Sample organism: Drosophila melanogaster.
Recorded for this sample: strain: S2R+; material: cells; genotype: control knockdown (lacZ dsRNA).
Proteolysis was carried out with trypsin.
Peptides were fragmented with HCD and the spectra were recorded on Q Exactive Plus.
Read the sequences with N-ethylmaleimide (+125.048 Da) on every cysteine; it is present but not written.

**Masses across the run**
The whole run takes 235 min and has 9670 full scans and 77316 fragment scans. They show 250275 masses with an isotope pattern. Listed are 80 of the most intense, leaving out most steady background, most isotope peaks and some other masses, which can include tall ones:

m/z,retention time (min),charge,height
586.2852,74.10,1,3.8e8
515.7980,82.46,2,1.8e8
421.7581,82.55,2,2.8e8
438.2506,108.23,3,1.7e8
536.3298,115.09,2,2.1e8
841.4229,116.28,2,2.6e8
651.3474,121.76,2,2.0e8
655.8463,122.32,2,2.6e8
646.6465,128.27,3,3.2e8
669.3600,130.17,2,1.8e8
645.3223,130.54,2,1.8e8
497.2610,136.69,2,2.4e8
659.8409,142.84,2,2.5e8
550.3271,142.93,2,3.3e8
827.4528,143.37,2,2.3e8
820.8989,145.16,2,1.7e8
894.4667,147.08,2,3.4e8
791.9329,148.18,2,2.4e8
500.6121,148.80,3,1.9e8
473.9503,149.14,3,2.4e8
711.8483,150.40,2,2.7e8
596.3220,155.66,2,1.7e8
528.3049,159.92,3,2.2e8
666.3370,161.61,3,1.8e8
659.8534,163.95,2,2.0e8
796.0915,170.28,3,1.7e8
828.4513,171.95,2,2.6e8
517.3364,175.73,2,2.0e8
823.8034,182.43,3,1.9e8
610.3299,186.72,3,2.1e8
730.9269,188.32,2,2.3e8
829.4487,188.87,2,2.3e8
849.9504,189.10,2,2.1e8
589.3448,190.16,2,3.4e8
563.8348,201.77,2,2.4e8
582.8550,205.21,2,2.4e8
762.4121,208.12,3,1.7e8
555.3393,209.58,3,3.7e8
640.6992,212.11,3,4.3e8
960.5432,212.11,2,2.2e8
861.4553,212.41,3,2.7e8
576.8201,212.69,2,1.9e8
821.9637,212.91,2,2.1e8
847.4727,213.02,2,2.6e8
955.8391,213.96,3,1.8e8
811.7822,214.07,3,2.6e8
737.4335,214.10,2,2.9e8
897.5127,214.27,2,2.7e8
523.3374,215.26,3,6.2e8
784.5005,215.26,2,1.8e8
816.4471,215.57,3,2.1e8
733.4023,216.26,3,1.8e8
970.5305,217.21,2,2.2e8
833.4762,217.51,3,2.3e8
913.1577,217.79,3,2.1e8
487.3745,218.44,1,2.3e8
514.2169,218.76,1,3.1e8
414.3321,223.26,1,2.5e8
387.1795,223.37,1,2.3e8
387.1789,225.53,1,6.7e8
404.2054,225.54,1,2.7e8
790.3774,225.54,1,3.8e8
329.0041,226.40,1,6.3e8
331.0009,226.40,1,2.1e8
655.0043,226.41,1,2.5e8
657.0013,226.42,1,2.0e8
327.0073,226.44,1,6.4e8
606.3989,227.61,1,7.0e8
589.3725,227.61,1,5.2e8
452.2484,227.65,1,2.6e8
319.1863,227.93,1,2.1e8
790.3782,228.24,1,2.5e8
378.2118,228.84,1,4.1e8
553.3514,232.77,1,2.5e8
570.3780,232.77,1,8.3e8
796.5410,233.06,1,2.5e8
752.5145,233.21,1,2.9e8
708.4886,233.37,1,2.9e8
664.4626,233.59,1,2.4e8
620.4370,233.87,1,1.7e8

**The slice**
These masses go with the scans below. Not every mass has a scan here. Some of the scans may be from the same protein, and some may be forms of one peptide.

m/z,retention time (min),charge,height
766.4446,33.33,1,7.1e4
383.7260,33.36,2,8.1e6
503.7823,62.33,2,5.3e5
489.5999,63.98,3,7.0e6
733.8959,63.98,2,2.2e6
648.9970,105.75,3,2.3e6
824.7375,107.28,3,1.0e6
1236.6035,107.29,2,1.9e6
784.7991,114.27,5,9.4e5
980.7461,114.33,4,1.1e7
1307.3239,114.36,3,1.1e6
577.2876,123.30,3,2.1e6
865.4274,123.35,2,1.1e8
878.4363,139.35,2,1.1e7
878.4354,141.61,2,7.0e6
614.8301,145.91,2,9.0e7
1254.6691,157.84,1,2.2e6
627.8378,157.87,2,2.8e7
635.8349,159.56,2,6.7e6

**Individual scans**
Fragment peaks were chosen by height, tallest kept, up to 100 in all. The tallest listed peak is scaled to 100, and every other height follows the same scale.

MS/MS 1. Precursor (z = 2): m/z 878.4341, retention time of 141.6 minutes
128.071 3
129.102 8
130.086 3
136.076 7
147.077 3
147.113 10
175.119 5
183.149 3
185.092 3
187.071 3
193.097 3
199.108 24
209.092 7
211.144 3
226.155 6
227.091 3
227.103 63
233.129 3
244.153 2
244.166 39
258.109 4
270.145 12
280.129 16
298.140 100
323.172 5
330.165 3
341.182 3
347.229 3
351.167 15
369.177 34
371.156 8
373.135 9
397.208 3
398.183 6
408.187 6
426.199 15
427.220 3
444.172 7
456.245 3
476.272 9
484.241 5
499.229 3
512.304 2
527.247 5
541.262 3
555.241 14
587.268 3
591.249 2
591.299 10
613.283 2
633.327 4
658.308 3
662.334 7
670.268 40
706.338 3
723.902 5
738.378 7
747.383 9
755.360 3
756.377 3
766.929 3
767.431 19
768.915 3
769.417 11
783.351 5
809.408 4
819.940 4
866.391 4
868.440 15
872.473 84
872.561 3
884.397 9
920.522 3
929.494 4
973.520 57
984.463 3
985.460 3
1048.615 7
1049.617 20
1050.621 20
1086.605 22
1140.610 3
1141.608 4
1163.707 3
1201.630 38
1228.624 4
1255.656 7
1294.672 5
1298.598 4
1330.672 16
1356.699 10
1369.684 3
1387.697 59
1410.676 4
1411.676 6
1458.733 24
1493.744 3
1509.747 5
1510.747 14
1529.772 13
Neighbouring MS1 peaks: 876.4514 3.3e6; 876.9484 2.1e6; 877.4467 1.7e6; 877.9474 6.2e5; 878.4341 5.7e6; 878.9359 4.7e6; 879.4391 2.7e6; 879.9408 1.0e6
Sequence: [Delta:H(2)C(2)]-EAAAGEDITPLADESIK
Confidence: high
Source protein: A-kinase anchor protein 200 (Akap200, Q9VLL3)
Ion assignments: 147.11 (y1) | 347.23 (y3) | 476.27 (y4) | 591.30 (y5) | 662.33 (y6) | 872.47 (y8) | 973.52 (y9) | 1086.61 (y10) | 1201.63 (y11) | 1330.67 (y12) | 1387.70 (y13) | 1458.73 (y14) | 1529.77 (y15) | 227.10 (b2) | 298.14 (b3) | 369.18 (b4) | 426.20 (b5) | 555.24 (b6) | 670.27 (b7) | 783.35 (b8) | 884.40 (b9) | 129.10 (y1-H2O) | 130.09 (y1-NH3) | 1369.68 (y13-H2O) | 756.38 (y15-H2O^2) | 209.09 (b2-H2O) | 280.13 (b3-H2O) | 351.17 (b4-H2O) | 408.19 (b5-H2O) | 866.39 (b9-H2O) | 128.07 (a1) | 199.11 (a2) | 270.15 (a3) | 341.18 (a4) | 527.25 (a6) | 755.36 (a8) | 183.15 (internal PL-CO) | 187.07 (internal GE) | 211.14 (internal PL) | 258.11 (internal AGE) | 330.17 (internal DIT) | 373.14 (internal AGED) | 397.21 (internal PLAD) | 427.22 (internal DITP) | 613.28 (internal PLADES)

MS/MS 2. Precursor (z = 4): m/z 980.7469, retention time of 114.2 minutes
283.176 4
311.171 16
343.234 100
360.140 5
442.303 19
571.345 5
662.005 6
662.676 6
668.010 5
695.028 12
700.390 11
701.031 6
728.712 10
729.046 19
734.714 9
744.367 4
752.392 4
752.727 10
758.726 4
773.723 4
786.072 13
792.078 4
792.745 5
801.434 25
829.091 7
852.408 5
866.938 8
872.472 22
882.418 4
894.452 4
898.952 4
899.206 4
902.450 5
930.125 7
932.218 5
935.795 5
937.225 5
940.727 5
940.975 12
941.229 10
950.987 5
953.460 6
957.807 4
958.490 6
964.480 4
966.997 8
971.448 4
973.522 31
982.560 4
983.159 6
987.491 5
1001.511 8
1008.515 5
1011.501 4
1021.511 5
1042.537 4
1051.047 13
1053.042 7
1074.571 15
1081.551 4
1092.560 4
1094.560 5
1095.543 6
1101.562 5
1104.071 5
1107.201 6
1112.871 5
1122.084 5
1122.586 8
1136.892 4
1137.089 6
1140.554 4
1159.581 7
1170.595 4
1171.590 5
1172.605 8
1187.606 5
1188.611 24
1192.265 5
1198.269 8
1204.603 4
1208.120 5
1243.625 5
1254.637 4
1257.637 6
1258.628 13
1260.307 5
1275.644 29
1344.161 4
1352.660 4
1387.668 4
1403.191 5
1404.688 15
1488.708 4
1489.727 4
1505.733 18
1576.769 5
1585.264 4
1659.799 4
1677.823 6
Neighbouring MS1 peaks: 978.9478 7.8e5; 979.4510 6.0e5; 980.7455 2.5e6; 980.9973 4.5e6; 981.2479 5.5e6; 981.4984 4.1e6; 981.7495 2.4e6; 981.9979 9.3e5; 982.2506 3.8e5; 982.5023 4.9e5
Sequence: AAPAPSTVEEAAKPKPAEEPATVTATESNTTATEEVPVK
Confidence: high
Source protein: A-kinase anchor protein 200 (Akap200, Q9VLL3)
Ion assignments: 343.23 (y3) | 442.30 (y4) | 571.35 (y5) | 700.39 (y6) | 801.43 (y7) | 872.47 (y8) | 973.52 (y9) | 1074.57 (y10) | 1188.61 (y11) | 1275.64 (y12) | 1404.69 (y13) | 1505.73 (y14) | 1576.77 (y15) | 1677.82 (y16) | 1171.59 (y34^3) | 311.17 (b4) | 953.46 (b10) | 1122.08 (b23^2) | 1172.61 (b24^2) | 1208.12 (b25^2) | 983.16 (b30^3) | 1170.60 (y11-H2O) | 1257.64 (y12-H2O) | 1387.67 (y13-NH3) | 1488.71 (y14-NH3) | 744.37 (y14-H2O^2) | 1659.80 (y16-H2O) | 283.18 (a4) | 360.14 (internal TEE) | 1122.59 (b23^2 isotope)

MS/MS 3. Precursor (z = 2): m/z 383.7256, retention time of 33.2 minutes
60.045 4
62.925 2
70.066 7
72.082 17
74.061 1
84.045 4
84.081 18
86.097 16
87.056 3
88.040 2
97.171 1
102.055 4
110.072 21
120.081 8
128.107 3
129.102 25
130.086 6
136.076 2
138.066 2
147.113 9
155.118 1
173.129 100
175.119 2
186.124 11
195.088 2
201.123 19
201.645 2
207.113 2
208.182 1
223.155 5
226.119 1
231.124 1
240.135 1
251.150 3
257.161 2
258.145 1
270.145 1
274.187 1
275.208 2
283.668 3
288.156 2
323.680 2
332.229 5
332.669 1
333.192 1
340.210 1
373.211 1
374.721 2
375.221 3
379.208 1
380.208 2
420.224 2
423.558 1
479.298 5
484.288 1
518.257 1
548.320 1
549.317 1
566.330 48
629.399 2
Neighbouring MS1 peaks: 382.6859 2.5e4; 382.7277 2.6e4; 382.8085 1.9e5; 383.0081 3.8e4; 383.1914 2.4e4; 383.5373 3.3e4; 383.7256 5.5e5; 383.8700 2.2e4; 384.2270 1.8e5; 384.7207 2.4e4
Sequence: SISFGKK
Confidence: very high
Source protein: A-kinase anchor protein 200 (Akap200, Q9VLL3)
Ion assignments: 147.11 (y1) | 275.21 (y2) | 332.23 (y3) | 479.30 (y4) | 566.33 (y5) | 283.67 (y5^2) | 340.21 (y6^2) | 201.12 (b2) | 288.16 (b3) | 129.10 (y1-H2O) | 130.09 (y1-NH3) | 548.32 (y5-H2O) | 270.15 (b3-H2O) | 60.05 (a1) | 173.13 (a2) | 374.72 (p-H2O^2) | 186.12 (internal GK) | 333.19 (internal FGK) | 420.22 (internal SFGK) | 84.08 (imm(K-NH3)) | 86.10 (imm(L/I)) | 120.08 (imm(F))

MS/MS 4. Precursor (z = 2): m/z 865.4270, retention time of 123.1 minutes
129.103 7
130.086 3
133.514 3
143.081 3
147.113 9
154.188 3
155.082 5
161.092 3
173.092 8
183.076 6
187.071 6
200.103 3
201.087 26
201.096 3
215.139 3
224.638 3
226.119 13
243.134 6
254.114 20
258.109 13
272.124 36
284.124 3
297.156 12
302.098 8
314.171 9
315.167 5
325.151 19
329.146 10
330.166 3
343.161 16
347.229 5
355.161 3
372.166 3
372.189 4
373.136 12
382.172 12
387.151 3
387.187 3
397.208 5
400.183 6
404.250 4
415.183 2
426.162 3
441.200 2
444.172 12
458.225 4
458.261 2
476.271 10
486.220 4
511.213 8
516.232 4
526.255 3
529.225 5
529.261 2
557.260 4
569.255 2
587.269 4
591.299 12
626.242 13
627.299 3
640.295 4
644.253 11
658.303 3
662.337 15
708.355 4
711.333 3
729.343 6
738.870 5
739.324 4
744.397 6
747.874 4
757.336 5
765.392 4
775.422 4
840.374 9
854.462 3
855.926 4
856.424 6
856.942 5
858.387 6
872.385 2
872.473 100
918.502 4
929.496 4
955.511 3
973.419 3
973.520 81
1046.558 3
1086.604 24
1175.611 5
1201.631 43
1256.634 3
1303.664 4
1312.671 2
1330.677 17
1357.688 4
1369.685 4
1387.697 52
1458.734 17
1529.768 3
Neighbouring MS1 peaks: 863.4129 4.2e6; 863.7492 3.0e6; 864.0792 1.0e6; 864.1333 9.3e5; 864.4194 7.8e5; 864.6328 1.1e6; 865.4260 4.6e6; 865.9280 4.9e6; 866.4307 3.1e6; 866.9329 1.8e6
Relative to scan 1, the neutral mass is about 26.01 Da lighter. Recurring here: that scan's y8, y9, y10, y11, y12, y13, y14 and y15. Moved by the same mass: scan 1's b2 to 201.09, b3 to 272.12, b4 to 343.16, b5 to 400.18, b6 to 529.23.
Sequence: EAAAGEDITPLADESIK
Confidence: very high
Source protein: A-kinase anchor protein 200 (Akap200, Q9VLL3)
Ion assignments: 147.11 (y1) | 347.23 (y3) | 476.27 (y4) | 591.30 (y5) | 662.34 (y6) | 775.42 (y7) | 872.47 (y8) | 973.52 (y9) | 1086.60 (y10) | 1201.63 (y11) | 1330.68 (y12) | 1387.70 (y13) | 1458.73 (y14) | 1529.77 (y15) | 765.39 (y15^2) | 201.09 (b2) | 272.12 (b3) | 343.16 (b4) | 400.18 (b5) | 529.23 (b6) | 644.25 (b7) | 757.34 (b8) | 858.39 (b9) | 129.10 (y1-H2O) | 130.09 (y1-NH3) | 458.26 (y4-H2O) | 854.46 (y8-H2O) | 955.51 (y9-H2O) | 1312.67 (y12-H2O) | 1369.69 (y13-H2O) | 183.08 (b2-H2O) | 254.11 (b3-H2O) | 325.15 (b4-H2O) | 382.17 (b5-H2O) | 511.21 (b6-H2O) | 626.24 (b7-H2O) | 739.32 (b8-H2O) | 840.37 (b9-H2O) | 173.09 (a2) | 315.17 (a4) | 372.19 (a5) | 729.34 (a8) | 856.42 (p-H2O^2) | 143.08 (internal AA) | 187.07 (internal GE) | 200.10 (internal AAG) | 215.14 (internal IT) | 258.11 (internal AGE) | 302.10 (internal GED) | 329.15 (internal AAGE) | 330.17 (internal DIT) | 373.14 (internal AGED) | 397.21 (internal PLAD) | 415.18 (internal GEDI) | 526.26 (internal PLADE)

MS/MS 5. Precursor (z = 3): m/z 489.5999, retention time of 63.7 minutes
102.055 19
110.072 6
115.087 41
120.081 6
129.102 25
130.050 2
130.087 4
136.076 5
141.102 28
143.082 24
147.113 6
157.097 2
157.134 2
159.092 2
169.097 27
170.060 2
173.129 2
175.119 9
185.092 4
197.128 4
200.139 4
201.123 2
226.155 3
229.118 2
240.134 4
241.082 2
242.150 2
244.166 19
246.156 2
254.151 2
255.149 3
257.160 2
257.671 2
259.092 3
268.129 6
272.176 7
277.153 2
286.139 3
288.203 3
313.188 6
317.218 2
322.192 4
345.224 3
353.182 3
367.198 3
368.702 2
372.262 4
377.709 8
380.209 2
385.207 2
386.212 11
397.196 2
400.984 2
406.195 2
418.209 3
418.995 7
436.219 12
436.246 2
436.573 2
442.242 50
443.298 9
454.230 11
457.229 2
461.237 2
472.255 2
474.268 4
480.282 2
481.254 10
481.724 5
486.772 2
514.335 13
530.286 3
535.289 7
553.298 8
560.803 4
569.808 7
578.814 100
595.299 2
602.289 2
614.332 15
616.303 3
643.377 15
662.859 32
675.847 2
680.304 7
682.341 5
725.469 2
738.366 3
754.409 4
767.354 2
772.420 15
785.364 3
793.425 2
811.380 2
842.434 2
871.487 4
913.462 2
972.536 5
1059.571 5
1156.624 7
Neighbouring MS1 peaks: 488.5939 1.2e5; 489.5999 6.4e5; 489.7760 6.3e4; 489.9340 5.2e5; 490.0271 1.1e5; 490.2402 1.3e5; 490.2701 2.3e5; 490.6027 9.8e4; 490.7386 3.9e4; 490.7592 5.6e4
Sequence: AAPAPSTVEEAAKPK
Confidence: very high
Source protein: A-kinase anchor protein 200 (Akap200, Q9VLL3)
Ion assignments: 147.11 (y1) | 244.17 (y2) | 372.26 (y3) | 443.30 (y4) | 514.34 (y5) | 257.67 (y5^2) | 643.38 (y6) | 322.19 (y6^2) | 772.42 (y7) | 871.49 (y8) | 436.25 (y8^2) | 972.54 (y9) | 486.77 (y9^2) | 1059.57 (y10) | 530.29 (y10^2) | 1156.62 (y11) | 578.81 (y11^2) | 614.33 (y12^2) | 662.86 (y13^2) | 442.24 (y13^3) | 143.08 (b2) | 240.13 (b3) | 129.10 (y1-H2O) | 130.09 (y1-NH3) | 226.16 (y2-H2O) | 313.19 (y6-H2O^2) | 754.41 (y7-H2O) | 377.71 (y7-H2O^2) | 569.81 (y11-H2O^2) | 115.09 (a2) | 141.10 (internal AP-CO) | 157.10 (internal PS-CO) | 169.10 (internal AP) | 173.13 (internal TV-CO) | 185.09 (internal PS) | 200.14 (internal AK) | 201.12 (internal TV) | 229.12 (internal VE) | 241.08 (internal EE-H2O) | 259.09 (internal EE) | 268.13 (internal PST-H2O) | 286.14 (internal PST) | 353.18 (internal PAPS) | 385.21 (internal PSTV) | 454.23 (internal PAPST) | 553.30 (internal PAPSTV) | 102.06 (imm(E))

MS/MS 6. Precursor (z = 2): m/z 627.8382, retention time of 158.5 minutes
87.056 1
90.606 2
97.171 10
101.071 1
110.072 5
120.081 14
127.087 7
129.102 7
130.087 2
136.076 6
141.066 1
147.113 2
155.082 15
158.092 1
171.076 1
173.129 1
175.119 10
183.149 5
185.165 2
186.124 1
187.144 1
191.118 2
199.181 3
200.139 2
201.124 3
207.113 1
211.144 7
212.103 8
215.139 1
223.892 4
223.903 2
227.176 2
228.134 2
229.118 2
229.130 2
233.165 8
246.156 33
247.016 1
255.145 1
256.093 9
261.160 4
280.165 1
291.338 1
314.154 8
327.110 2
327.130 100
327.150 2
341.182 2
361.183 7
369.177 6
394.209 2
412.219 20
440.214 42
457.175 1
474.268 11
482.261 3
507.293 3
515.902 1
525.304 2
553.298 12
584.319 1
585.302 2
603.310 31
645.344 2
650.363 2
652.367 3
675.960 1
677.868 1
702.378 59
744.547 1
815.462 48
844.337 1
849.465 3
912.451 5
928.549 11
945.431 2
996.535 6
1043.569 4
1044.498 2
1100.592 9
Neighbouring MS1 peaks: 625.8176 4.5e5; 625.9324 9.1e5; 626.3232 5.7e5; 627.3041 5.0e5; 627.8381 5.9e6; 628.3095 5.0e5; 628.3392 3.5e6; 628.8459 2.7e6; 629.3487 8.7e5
Sequence: [Delta:H(2)C(2)]-AGGDLLVELDAR
Confidence: high
Source protein: A-kinase anchor protein 200 (Akap200, Q9VLL3)
Ion assignments: 175.12 (y1) | 246.16 (y2) | 361.18 (y3) | 474.27 (y4) | 603.31 (y5) | 702.38 (y6) | 815.46 (y7) | 928.55 (y8) | 1043.57 (y9) | 1100.59 (y10) | 155.08 (b2) | 212.10 (b3) | 327.13 (b4) | 440.21 (b5) | 553.30 (b6) | 652.37 (b7) | 158.09 (y1-NH3) | 229.13 (y2-NH3) | 585.30 (y5-H2O) | 127.09 (a2) | 412.22 (a5) | 525.30 (a6) | 199.18 (internal LL-CO) | 201.12 (internal DL-CO) | 227.18 (internal LL) | 229.12 (internal DL)

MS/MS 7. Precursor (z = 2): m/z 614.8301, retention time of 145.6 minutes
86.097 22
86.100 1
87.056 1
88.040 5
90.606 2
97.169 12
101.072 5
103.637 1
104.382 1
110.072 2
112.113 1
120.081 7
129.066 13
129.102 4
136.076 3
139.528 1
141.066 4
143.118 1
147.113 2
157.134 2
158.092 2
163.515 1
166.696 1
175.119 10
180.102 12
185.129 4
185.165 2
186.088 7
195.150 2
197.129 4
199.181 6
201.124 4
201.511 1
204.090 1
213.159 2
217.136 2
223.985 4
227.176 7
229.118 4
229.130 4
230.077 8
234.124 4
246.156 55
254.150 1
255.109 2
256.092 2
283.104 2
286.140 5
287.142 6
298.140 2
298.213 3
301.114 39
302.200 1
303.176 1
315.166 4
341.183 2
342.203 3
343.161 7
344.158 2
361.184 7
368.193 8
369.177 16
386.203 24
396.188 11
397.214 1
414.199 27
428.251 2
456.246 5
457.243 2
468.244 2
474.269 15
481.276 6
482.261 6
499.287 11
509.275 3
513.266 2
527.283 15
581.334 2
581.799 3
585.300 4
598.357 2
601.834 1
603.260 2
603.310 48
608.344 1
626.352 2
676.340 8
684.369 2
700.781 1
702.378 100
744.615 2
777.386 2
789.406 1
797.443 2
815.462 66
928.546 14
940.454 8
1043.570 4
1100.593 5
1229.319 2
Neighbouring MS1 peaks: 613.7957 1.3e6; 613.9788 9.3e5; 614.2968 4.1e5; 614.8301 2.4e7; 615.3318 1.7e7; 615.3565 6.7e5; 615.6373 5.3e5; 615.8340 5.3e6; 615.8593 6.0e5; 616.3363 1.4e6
Relative to scan 6, the neutral mass is about 26.02 Da lighter. Recurring here: scan 6's y3, y4, y5, y6, y7, y8, y9 and y10. Shifted by that mass: that scan's b2 to 129.07, b3 to 186.09, b4 to 301.11, b5 to 414.20, b6 to 527.28.
Sequence: AGGDLLVELDAR
Confidence: very high
Source protein: A-kinase anchor protein 200 (Akap200, Q9VLL3)
Ion assignments: 175.12 (y1) | 246.16 (y2) | 361.18 (y3) | 474.27 (y4) | 603.31 (y5) | 702.38 (y6) | 815.46 (y7) | 928.55 (y8) | 1043.57 (y9) | 1100.59 (y10) | 129.07 (b2) | 186.09 (b3) | 301.11 (b4) | 414.20 (b5) | 527.28 (b6) | 626.35 (b7) | 229.13 (y2-NH3) | 344.16 (y3-NH3) | 457.24 (y4-NH3) | 585.30 (y5-H2O) | 684.37 (y6-H2O) | 283.10 (b4-H2O) | 396.19 (b5-H2O) | 509.28 (b6-H2O) | 608.34 (b7-H2O) | 101.07 (a2) | 158.09 (a3) | 386.20 (a5) | 499.29 (a6) | 598.36 (a7) | 185.17 (internal LV-CO) | 199.18 (internal LL-CO) | 201.12 (internal DL-CO) | 213.16 (internal LV) | 227.18 (internal LL) | 229.12 (internal DL) | 230.08 (internal GGD) | 286.14 (internal GDL) | 342.20 (internal DLL) | 343.16 (internal GGDL) | 86.10 (imm(L/I)) | 88.04 (imm(D))

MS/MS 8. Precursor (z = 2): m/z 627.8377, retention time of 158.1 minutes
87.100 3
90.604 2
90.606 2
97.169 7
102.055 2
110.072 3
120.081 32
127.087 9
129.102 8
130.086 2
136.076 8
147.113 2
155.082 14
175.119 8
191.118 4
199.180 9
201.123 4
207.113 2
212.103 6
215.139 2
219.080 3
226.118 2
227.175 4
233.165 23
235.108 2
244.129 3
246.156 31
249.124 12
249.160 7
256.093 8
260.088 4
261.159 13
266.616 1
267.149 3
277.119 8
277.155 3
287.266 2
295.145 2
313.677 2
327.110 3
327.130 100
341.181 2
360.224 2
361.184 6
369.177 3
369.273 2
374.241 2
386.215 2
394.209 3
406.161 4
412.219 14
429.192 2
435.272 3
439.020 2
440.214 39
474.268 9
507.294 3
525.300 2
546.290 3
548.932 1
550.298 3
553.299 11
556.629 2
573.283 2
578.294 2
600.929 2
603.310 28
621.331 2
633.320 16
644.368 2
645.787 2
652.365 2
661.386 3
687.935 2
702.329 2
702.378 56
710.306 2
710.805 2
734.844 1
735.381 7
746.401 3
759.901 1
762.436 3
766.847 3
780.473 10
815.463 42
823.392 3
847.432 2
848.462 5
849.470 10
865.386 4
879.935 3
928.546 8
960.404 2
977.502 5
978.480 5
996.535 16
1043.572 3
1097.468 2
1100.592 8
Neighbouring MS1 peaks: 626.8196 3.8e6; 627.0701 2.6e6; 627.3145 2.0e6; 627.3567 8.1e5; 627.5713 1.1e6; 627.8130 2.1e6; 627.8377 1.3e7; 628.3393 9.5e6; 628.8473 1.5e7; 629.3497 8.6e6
The same precursor as scan 6 and at about the same time. Recurring here: scan 6's y3, y4, y5, y6, y7, y8, y9 and y10.
Sequence: [Delta:H(2)C(2)]-AGGDLLVELDAR
Confidence: high
Source protein: A-kinase anchor protein 200 (Akap200, Q9VLL3)
Ion assignments: 175.12 (y1) | 246.16 (y2) | 361.18 (y3) | 474.27 (y4) | 603.31 (y5) | 702.38 (y6) | 815.46 (y7) | 928.55 (y8) | 1043.57 (y9) | 1100.59 (y10) | 155.08 (b2) | 212.10 (b3) | 327.13 (b4) | 440.21 (b5) | 553.30 (b6) | 652.37 (b7) | 127.09 (a2) | 412.22 (a5) | 525.30 (a6) | 199.18 (internal LL-CO) | 227.18 (internal LL) | 102.06 (imm(E))

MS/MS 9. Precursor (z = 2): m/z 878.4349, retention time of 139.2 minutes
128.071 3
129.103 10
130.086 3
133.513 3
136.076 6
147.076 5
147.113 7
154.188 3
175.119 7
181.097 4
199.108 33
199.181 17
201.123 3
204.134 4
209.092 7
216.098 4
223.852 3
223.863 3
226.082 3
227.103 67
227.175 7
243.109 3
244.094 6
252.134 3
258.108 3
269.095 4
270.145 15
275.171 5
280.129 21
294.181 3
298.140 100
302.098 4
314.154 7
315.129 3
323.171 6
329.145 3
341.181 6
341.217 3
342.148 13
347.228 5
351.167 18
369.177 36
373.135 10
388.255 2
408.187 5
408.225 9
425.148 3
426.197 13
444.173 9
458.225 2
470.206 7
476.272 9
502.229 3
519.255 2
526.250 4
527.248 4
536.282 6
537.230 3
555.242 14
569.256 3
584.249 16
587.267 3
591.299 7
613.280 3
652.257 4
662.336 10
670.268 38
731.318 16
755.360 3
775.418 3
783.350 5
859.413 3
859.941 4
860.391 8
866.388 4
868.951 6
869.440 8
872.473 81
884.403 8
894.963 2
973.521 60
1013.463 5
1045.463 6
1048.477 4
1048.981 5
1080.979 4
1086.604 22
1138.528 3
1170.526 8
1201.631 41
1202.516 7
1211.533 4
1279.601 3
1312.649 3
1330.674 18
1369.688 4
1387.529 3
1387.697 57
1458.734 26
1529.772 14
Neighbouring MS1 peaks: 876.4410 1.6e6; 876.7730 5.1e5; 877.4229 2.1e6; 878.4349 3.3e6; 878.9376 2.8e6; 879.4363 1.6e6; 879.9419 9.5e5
The same precursor as scan 1, but 2 min earlier. The peaks in common include scan 1's y8, y9, y10, y11, y12, y13, y14 and y15.
Sequence: [Delta:H(2)C(2)]-EAAAGEDITPLADESIK
Confidence: high
Source protein: A-kinase anchor protein 200 (Akap200, Q9VLL3)
Ion assignments: 147.11 (y1) | 347.23 (y3) | 476.27 (y4) | 591.30 (y5) | 662.34 (y6) | 775.42 (y7) | 872.47 (y8) | 973.52 (y9) | 1086.60 (y10) | 1201.63 (y11) | 1330.67 (y12) | 1387.70 (y13) | 1458.73 (y14) | 1529.77 (y15) | 227.10 (b2) | 298.14 (b3) | 369.18 (b4) | 426.20 (b5) | 555.24 (b6) | 670.27 (b7) | 783.35 (b8) | 884.40 (b9) | 129.10 (y1-H2O) | 130.09 (y1-NH3) | 1369.69 (y13-H2O) | 209.09 (b2-H2O) | 280.13 (b3-H2O) | 351.17 (b4-H2O) | 408.19 (b5-H2O) | 537.23 (b6-H2O) | 652.26 (b7-H2O) | 866.39 (b9-H2O) | 128.07 (a1) | 199.11 (a2) | 270.15 (a3) | 341.18 (a4) | 527.25 (a6) | 755.36 (a8) | 201.12 (internal SI) | 258.11 (internal AGE) | 302.10 (internal GED) | 329.15 (internal AAGE) | 373.14 (internal AGED) | 526.25 (internal PLADE) | 613.28 (internal PLADES)

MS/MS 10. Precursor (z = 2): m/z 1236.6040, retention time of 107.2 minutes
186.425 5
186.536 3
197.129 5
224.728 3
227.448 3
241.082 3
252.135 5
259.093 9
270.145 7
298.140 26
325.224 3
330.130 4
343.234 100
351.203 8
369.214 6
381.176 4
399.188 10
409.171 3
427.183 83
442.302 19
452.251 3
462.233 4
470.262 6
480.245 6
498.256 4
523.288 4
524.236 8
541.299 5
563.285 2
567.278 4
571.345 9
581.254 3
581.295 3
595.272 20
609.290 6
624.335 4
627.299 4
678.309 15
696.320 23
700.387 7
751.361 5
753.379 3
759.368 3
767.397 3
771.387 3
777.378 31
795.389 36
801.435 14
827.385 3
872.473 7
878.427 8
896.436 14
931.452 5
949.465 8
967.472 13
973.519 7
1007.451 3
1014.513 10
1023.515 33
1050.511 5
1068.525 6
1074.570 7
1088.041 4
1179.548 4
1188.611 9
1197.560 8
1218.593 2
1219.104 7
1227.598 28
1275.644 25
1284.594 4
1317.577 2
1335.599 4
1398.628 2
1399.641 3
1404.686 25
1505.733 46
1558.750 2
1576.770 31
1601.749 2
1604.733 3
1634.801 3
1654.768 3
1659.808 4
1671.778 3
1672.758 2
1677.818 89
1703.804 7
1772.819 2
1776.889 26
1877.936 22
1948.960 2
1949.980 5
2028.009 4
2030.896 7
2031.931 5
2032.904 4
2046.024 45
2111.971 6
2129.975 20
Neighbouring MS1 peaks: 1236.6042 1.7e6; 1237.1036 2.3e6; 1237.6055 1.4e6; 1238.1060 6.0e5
Against scan 2, the neutral mass is about 1447.77 Da lighter. The peaks in common include that scan's y9, y10, y11, y12, y13, y14, y15 and y16.
Sequence: PAEEPATVTATESNTTATEEVPVK
Confidence: very high
Source protein: A-kinase anchor protein 200 (Akap200, Q9VLL3)
Ion assignments: 343.23 (y3) | 442.30 (y4) | 571.35 (y5) | 700.39 (y6) | 801.44 (y7) | 872.47 (y8) | 973.52 (y9) | 1074.57 (y10) | 1188.61 (y11) | 1275.64 (y12) | 1404.69 (y13) | 1505.73 (y14) | 1576.77 (y15) | 1677.82 (y16) | 1776.89 (y17) | 1877.94 (y18) | 1948.96 (y19) | 2046.02 (y20) | 1023.52 (y20^2) | 1088.04 (y21^2) | 298.14 (b3) | 427.18 (b4) | 524.24 (b5) | 595.27 (b6) | 696.32 (b7) | 795.39 (b8) | 896.44 (b9) | 967.47 (b10) | 1068.53 (b11) | 1197.56 (b12) | 1284.59 (b13) | 1398.63 (b14) | 1671.78 (b17) | 1772.82 (b18) | 2030.90 (b20) | 2129.98 (b21) | 325.22 (y3-H2O) | 1558.75 (y15-H2O) | 1659.81 (y16-H2O) | 2028.01 (y20-H2O) | 1014.51 (y20-H2O^2) | 409.17 (b4-H2O) | 678.31 (b7-H2O) | 777.38 (b8-H2O) | 878.43 (b9-H2O) | 949.47 (b10-H2O) | 1050.51 (b11-H2O) | 1179.55 (b12-H2O) | 2111.97 (b21-H2O) | 270.15 (a3) | 399.19 (a4) | 567.28 (a6) | 767.40 (a8) | 1227.60 (p-H2O^2) | 197.13 (internal VP) | 241.08 (internal EE-H2O) | 259.09 (internal EE) | 330.13 (internal AEE) | 369.21 (internal PATV) | 470.26 (internal PATVT) | 541.30 (internal PATVTA) | 1399.64 (b14 isotope)

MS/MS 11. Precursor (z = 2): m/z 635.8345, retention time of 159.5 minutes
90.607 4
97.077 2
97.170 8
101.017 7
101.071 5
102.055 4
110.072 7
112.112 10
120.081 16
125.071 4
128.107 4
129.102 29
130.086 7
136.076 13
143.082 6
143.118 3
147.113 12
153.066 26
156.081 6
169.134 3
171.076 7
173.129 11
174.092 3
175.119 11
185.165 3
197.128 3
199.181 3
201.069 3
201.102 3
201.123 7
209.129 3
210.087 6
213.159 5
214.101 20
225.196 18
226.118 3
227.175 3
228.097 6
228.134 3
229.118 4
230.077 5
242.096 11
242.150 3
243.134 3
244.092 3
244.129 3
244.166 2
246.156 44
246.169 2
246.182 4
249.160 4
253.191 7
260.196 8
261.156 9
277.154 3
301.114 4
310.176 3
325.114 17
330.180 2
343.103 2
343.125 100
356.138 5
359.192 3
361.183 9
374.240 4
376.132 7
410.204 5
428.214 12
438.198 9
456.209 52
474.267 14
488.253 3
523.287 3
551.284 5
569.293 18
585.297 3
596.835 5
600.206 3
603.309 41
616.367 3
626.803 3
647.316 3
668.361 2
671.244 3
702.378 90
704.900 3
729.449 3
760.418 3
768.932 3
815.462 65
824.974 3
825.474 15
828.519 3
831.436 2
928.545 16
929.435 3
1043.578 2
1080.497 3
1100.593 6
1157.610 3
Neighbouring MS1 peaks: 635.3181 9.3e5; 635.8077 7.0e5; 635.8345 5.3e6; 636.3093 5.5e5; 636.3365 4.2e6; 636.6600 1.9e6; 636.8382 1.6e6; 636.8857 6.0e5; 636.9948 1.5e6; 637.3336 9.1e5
Against scan 7, this peptide measures about 42.01 Da heavier. The peaks in common include scan 7's y3, y4, y5, y6, y7, y8, y9 and y10. Shifted by that mass: that scan's b2 to 171.08, b3 to 228.10, b4 to 343.13, b5 to 456.21, b6 to 569.29.
Sequence: [Acetyl]-AGGDLLVELDAR
Confidence: moderate
Source protein: A-kinase anchor protein 200 (Akap200, Q9VLL3), if the peptide is right
Ion assignments: 175.12 (y1) | 246.16 (y2) | 361.18 (y3) | 474.27 (y4) | 603.31 (y5) | 702.38 (y6) | 815.46 (y7) | 928.55 (y8) | 1043.58 (y9) | 1100.59 (y10) | 1157.61 (y11) | 171.08 (b2) | 228.10 (b3) | 343.13 (b4) | 456.21 (b5) | 569.29 (b6) | 668.36 (b7) | 585.30 (y5-H2O) | 153.07 (b2-H2O) | 210.09 (b3-H2O) | 325.11 (b4-H2O) | 438.20 (b5-H2O) | 551.28 (b6-H2O) | 143.08 (a2) | 428.21 (a5) | 185.17 (internal LV-CO) | 199.18 (internal LL-CO) | 201.12 (internal DL-CO) | 213.16 (internal LV) | 227.18 (internal LL) | 229.12 (internal DL) | 230.08 (internal GGD) | 243.13 (internal EL) | 102.06 (imm(E))

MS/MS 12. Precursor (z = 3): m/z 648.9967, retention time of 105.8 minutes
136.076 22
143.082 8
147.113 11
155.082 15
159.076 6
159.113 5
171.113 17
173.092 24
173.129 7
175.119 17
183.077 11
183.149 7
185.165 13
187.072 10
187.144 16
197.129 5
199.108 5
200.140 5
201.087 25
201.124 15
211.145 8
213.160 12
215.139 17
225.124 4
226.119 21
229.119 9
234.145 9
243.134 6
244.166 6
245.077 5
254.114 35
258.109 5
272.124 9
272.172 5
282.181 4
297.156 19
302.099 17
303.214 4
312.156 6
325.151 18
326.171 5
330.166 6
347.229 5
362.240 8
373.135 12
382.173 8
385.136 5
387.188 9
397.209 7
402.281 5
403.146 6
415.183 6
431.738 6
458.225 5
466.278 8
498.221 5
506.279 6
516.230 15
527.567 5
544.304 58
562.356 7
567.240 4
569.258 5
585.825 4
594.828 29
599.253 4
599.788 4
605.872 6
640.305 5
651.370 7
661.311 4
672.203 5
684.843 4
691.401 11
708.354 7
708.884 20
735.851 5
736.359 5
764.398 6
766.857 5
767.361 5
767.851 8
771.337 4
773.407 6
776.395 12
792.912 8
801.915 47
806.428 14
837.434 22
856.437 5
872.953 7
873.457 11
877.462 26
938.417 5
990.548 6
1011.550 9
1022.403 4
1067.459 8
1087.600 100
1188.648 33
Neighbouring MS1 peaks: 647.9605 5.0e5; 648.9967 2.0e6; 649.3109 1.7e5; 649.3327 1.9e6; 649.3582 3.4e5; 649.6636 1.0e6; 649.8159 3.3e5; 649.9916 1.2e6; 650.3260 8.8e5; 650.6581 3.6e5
Compared with scan 4, the neutral mass is about 215.13 Da heavier. The peaks in common include scan 4's b2, b3 and y1. Moved by the same mass: that scan's y3 to 562.36 (y5 here), y4 to 691.40 (y6 here), y5 to 806.43 (y7 here), y6 to 877.46 (y8 here), y7 to 990.55 (y9 here).
Sequence: EAAAGEDITPLADESIKSK
Confidence: very high
Source protein: A-kinase anchor protein 200 (Akap200, Q9VLL3)
Ion assignments: 147.11 (y1) | 234.15 (y2) | 362.24 (y3) | 562.36 (y5) | 691.40 (y6) | 806.43 (y7) | 877.46 (y8) | 990.55 (y9) | 1087.60 (y10) | 544.30 (y10^2) | 1188.65 (y11) | 594.83 (y11^2) | 651.37 (y12^2) | 708.88 (y13^2) | 773.41 (y14^2) | 801.92 (y15^2) | 837.43 (y16^2) | 872.95 (y17^2) | 201.09 (b2) | 272.12 (b3) | 585.83 (y11-H2O^2) | 764.40 (y14-H2O^2) | 792.91 (y15-H2O^2) | 183.08 (b2-H2O) | 254.11 (b3-H2O) | 325.15 (b4-H2O) | 382.17 (b5-H2O) | 173.09 (a2) | 143.08 (internal AA) | 159.08 (internal GE-CO) | 171.11 (internal TP-CO) | 173.13 (internal SI-CO) | 183.15 (internal PL-CO) | 187.07 (internal GE) | 187.14 (internal IT-CO) | 197.13 (internal IT-H2O) | 199.11 (internal TP) | 201.12 (internal SI) | 211.15 (internal PL) | 215.14 (internal IT) | 229.12 (internal DI) | 245.08 (internal ED) | 258.11 (internal AGE) | 282.18 (internal PLA) | 302.10 (internal GED) | 312.16 (internal DIT-H2O) | 330.17 (internal DIT) | 373.14 (internal AGED) | 397.21 (internal PLAD) | 403.15 (internal ADES) | 415.18 (internal GEDI) | 873.46 (y17^2 isotope)

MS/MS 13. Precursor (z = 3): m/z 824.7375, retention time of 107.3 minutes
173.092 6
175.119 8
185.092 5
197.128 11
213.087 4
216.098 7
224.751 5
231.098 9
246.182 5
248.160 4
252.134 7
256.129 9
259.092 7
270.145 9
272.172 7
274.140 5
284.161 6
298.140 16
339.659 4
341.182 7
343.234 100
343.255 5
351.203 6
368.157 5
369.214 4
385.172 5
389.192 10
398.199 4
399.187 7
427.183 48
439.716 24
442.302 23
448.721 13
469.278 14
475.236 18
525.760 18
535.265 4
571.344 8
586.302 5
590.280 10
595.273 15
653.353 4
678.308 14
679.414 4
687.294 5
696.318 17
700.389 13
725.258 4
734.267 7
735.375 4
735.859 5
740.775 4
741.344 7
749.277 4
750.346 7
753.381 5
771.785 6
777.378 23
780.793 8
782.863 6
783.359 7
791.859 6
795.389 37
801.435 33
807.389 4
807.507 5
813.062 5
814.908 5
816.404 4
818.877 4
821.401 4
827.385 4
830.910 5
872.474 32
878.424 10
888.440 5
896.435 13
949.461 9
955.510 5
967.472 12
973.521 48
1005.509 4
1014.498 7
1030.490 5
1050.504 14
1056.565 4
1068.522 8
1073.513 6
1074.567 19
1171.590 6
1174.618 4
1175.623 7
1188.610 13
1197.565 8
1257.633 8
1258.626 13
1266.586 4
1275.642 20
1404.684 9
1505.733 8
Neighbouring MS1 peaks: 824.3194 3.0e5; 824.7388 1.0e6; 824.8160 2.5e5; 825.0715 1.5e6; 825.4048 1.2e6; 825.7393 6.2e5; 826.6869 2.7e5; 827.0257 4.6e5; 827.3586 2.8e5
The same neutral mass as scan 10, at another charge and at about the same time. The peaks in common include that scan's y7, y8, y9, y10, y11, y12, y13 and y14.
Sequence: PAEEPATVTATESNTTATEEVPVK
Confidence: very high
Source protein: A-kinase anchor protein 200 (Akap200, Q9VLL3)
Ion assignments: 246.18 (y2) | 343.23 (y3) | 442.30 (y4) | 571.34 (y5) | 700.39 (y6) | 801.44 (y7) | 872.47 (y8) | 973.52 (y9) | 1074.57 (y10) | 1188.61 (y11) | 1275.64 (y12) | 1404.68 (y13) | 1505.73 (y14) | 298.14 (b3) | 427.18 (b4) | 595.27 (b6) | 696.32 (b7) | 795.39 (b8) | 896.44 (b9) | 967.47 (b10) | 1068.52 (b11) | 1197.57 (b12) | 955.51 (y9-H2O) | 1056.57 (y10-H2O) | 1171.59 (y11-NH3) | 1257.63 (y12-H2O) | 1258.63 (y12-NH3) | 678.31 (b7-H2O) | 777.38 (b8-H2O) | 878.42 (b9-H2O) | 949.46 (b10-H2O) | 1050.50 (b11-H2O) | 1266.59 (b13-H2O) | 270.15 (a3) | 399.19 (a4) | 173.09 (internal AT) | 197.13 (internal VP) | 213.09 (internal TE-H2O) | 216.10 (internal NT) | 231.10 (internal TE) | 256.13 (internal TAT-H2O) | 259.09 (internal EE) | 274.14 (internal TAT) | 369.21 (internal PATV)

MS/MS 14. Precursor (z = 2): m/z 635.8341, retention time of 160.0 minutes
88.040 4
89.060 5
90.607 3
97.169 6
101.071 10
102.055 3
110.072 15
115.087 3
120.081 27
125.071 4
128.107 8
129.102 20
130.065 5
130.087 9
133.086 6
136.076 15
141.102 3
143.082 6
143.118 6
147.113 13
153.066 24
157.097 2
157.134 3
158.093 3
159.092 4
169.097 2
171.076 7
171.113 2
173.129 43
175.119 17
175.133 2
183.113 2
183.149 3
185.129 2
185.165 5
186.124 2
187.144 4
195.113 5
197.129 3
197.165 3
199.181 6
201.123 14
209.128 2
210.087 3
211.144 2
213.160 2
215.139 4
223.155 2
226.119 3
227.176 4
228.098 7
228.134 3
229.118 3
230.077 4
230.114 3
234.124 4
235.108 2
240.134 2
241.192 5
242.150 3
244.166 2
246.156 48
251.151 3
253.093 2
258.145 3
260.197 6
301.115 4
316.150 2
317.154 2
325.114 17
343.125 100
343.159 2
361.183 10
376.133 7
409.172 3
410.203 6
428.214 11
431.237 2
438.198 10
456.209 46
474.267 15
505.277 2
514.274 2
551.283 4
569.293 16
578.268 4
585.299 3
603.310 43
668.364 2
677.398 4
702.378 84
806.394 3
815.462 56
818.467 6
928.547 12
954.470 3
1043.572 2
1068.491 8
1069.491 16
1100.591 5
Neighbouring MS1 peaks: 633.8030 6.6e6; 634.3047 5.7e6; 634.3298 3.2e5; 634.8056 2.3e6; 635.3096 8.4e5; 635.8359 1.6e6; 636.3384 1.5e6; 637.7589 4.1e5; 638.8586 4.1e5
Compared with scan 7, this peptide measures about 42.01 Da heavier. Recurring here: scan 7's y3, y4, y5, y6, y7, y8, y9 and y10. Moved by the same mass: that scan's b2 to 171.08, b3 to 228.10, b4 to 343.13, b5 to 456.21, b6 to 569.29.
Sequence: [Acetyl]-AGGDLLVELDAR
Confidence: moderate
Source protein: A-kinase anchor protein 200 (Akap200, Q9VLL3), if the peptide is right
Ion assignments: 175.12 (y1) | 246.16 (y2) | 361.18 (y3) | 474.27 (y4) | 603.31 (y5) | 702.38 (y6) | 815.46 (y7) | 928.55 (y8) | 1043.57 (y9) | 1100.59 (y10) | 171.08 (b2) | 228.10 (b3) | 343.13 (b4) | 456.21 (b5) | 569.29 (b6) | 668.36 (b7) | 158.09 (y1-NH3) | 585.30 (y5-H2O) | 153.07 (b2-H2O) | 210.09 (b3-H2O) | 325.11 (b4-H2O) | 438.20 (b5-H2O) | 551.28 (b6-H2O) | 143.08 (a2) | 428.21 (a5) | 185.17 (internal LV-CO) | 199.18 (internal LL-CO) | 201.12 (internal DL-CO) | 213.16 (internal LV) | 227.18 (internal LL) | 229.12 (internal DL) | 230.08 (internal GGD) | 343.16 (internal GGDL) | 88.04 (imm(D)) | 102.06 (imm(E))

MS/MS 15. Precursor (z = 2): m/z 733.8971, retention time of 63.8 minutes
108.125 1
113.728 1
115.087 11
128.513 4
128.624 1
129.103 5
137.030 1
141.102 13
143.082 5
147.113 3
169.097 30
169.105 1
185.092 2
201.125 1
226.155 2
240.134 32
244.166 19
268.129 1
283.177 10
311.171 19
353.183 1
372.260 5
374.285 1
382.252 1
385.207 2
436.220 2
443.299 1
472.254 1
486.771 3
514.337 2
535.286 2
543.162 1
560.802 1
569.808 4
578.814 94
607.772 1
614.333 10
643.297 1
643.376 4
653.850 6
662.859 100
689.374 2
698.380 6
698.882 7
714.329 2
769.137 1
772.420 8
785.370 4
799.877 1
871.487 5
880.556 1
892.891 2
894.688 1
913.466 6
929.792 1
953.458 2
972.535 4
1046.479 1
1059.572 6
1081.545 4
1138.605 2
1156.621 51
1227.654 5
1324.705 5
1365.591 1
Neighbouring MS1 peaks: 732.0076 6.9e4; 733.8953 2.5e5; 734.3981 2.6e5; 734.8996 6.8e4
Same neutral mass as scan 5, in a different charge state and at about the same time. Shared peaks include scan 5's y8, y9, y9^2, y10, y11, y11^2, y12^2 and y13^2.
Sequence: AAPAPSTVEEAAKPK
Confidence: very high
Source protein: A-kinase anchor protein 200 (Akap200, Q9VLL3)
Ion assignments: 147.11 (y1) | 244.17 (y2) | 372.26 (y3) | 443.30 (y4) | 514.34 (y5) | 643.38 (y6) | 772.42 (y7) | 871.49 (y8) | 972.54 (y9) | 486.77 (y9^2) | 1059.57 (y10) | 1156.62 (y11) | 578.81 (y11^2) | 1227.65 (y12) | 614.33 (y12^2) | 1324.71 (y13) | 662.86 (y13^2) | 698.38 (y14^2) | 143.08 (b2) | 240.13 (b3) | 311.17 (b4) | 953.46 (b10) | 129.10 (y1-H2O) | 226.16 (y2-H2O) | 1138.61 (y11-H2O) | 569.81 (y11-H2O^2) | 653.85 (y13-H2O^2) | 689.37 (y14-H2O^2) | 115.09 (a2) | 283.18 (a4) | 141.10 (internal AP-CO) | 169.10 (internal AP) | 185.09 (internal PS) | 201.13 (internal TV) | 353.18 (internal PAPS) | 385.21 (internal PSTV) | 643.30 (internal PSTVEE) | 698.88 (y14^2 isotope)

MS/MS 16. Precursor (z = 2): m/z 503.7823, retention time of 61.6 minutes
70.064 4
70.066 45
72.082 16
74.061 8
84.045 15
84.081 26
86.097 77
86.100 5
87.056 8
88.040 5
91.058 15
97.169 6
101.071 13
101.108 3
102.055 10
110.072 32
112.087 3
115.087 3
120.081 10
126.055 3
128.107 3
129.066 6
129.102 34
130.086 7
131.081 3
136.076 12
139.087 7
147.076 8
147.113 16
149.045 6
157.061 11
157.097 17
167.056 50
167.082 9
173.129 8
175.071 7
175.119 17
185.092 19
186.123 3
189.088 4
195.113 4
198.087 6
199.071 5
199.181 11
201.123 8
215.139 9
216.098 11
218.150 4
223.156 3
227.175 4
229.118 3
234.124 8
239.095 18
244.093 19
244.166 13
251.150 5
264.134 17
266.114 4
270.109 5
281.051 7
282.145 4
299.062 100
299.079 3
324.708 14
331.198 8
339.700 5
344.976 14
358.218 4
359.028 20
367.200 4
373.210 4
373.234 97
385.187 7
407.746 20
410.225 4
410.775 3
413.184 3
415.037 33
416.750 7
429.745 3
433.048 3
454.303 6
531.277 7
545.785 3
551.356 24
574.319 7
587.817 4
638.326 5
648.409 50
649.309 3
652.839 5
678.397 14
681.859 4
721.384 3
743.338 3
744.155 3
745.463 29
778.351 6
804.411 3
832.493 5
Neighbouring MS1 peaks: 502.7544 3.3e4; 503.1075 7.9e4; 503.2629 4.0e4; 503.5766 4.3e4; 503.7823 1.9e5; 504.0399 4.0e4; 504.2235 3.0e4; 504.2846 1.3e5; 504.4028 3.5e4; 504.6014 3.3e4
Sequence: SSSPPPPLPK
Confidence: very high
Source protein: A-kinase anchor protein 200 (Akap200, Q9VLL3)
Ion assignments: 147.11 (y1) | 244.17 (y2) | 454.30 (y4) | 551.36 (y5) | 648.41 (y6) | 324.71 (y6^2) | 745.46 (y7) | 373.23 (y7^2) | 832.49 (y8) | 416.75 (y8^2) | 175.07 (b2) | 129.10 (y1-H2O) | 130.09 (y1-NH3) | 407.75 (y8-H2O^2) | 157.06 (b2-H2O) | 244.09 (b3-H2O) | 147.08 (a2) | 264.13 (internal SPP-H2O) | 282.15 (internal SPP) | 70.07 (imm(P)) | 84.08 (imm(K-NH3)) | 86.10 (imm(L/I)) | 101.11 (imm(K))

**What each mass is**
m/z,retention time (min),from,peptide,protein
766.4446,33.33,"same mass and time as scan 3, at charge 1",SISFGKK,Akap200
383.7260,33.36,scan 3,SISFGKK,Akap200
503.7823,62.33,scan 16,SSSPPPPLPK,Akap200
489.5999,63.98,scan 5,AAPAPSTVEEAAKPK,Akap200
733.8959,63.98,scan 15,AAPAPSTVEEAAKPK,Akap200
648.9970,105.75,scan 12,EAAAGEDITPLADESIKSK,Akap200
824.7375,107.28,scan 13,PAEEPATVTATESNTTATEEVPVK,Akap200
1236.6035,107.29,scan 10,PAEEPATVTATESNTTATEEVPVK,Akap200
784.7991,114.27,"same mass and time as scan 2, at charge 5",AAPAPSTVEEAAKPKPAEEPATVTATESNTTATEEVPVK,Akap200
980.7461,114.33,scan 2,AAPAPSTVEEAAKPKPAEEPATVTATESNTTATEEVPVK,Akap200
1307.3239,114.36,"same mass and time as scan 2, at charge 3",AAPAPSTVEEAAKPKPAEEPATVTATESNTTATEEVPVK,Akap200
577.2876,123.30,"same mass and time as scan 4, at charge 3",EAAAGEDITPLADESIK,Akap200
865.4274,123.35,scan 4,EAAAGEDITPLADESIK,Akap200
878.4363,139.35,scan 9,[Delta:H(2)C(2)]-EAAAGEDITPLADESIK,Akap200
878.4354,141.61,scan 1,[Delta:H(2)C(2)]-EAAAGEDITPLADESIK,Akap200
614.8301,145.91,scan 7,AGGDLLVELDAR,Akap200
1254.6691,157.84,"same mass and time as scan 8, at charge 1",[Delta:H(2)C(2)]-AGGDLLVELDAR,Akap200
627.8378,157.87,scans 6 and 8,[Delta:H(2)C(2)]-AGGDLLVELDAR,Akap200
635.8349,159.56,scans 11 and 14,[Acetyl]-AGGDLLVELDAR (uncertain),"Akap200, if the peptide is right"

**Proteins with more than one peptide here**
- Scans 1, 2, 3, 4, 5, 6, 7, 8, 9, 10, 12, 13, 15 and 16: 8 peptides of A-kinase anchor protein 200 (Akap200, Q9VLL3). These scans cover residues 103-121, 135-141, 228-266, 466-475 and 703-714 of its 753 residues. Scans 11 and 14 may belong here too.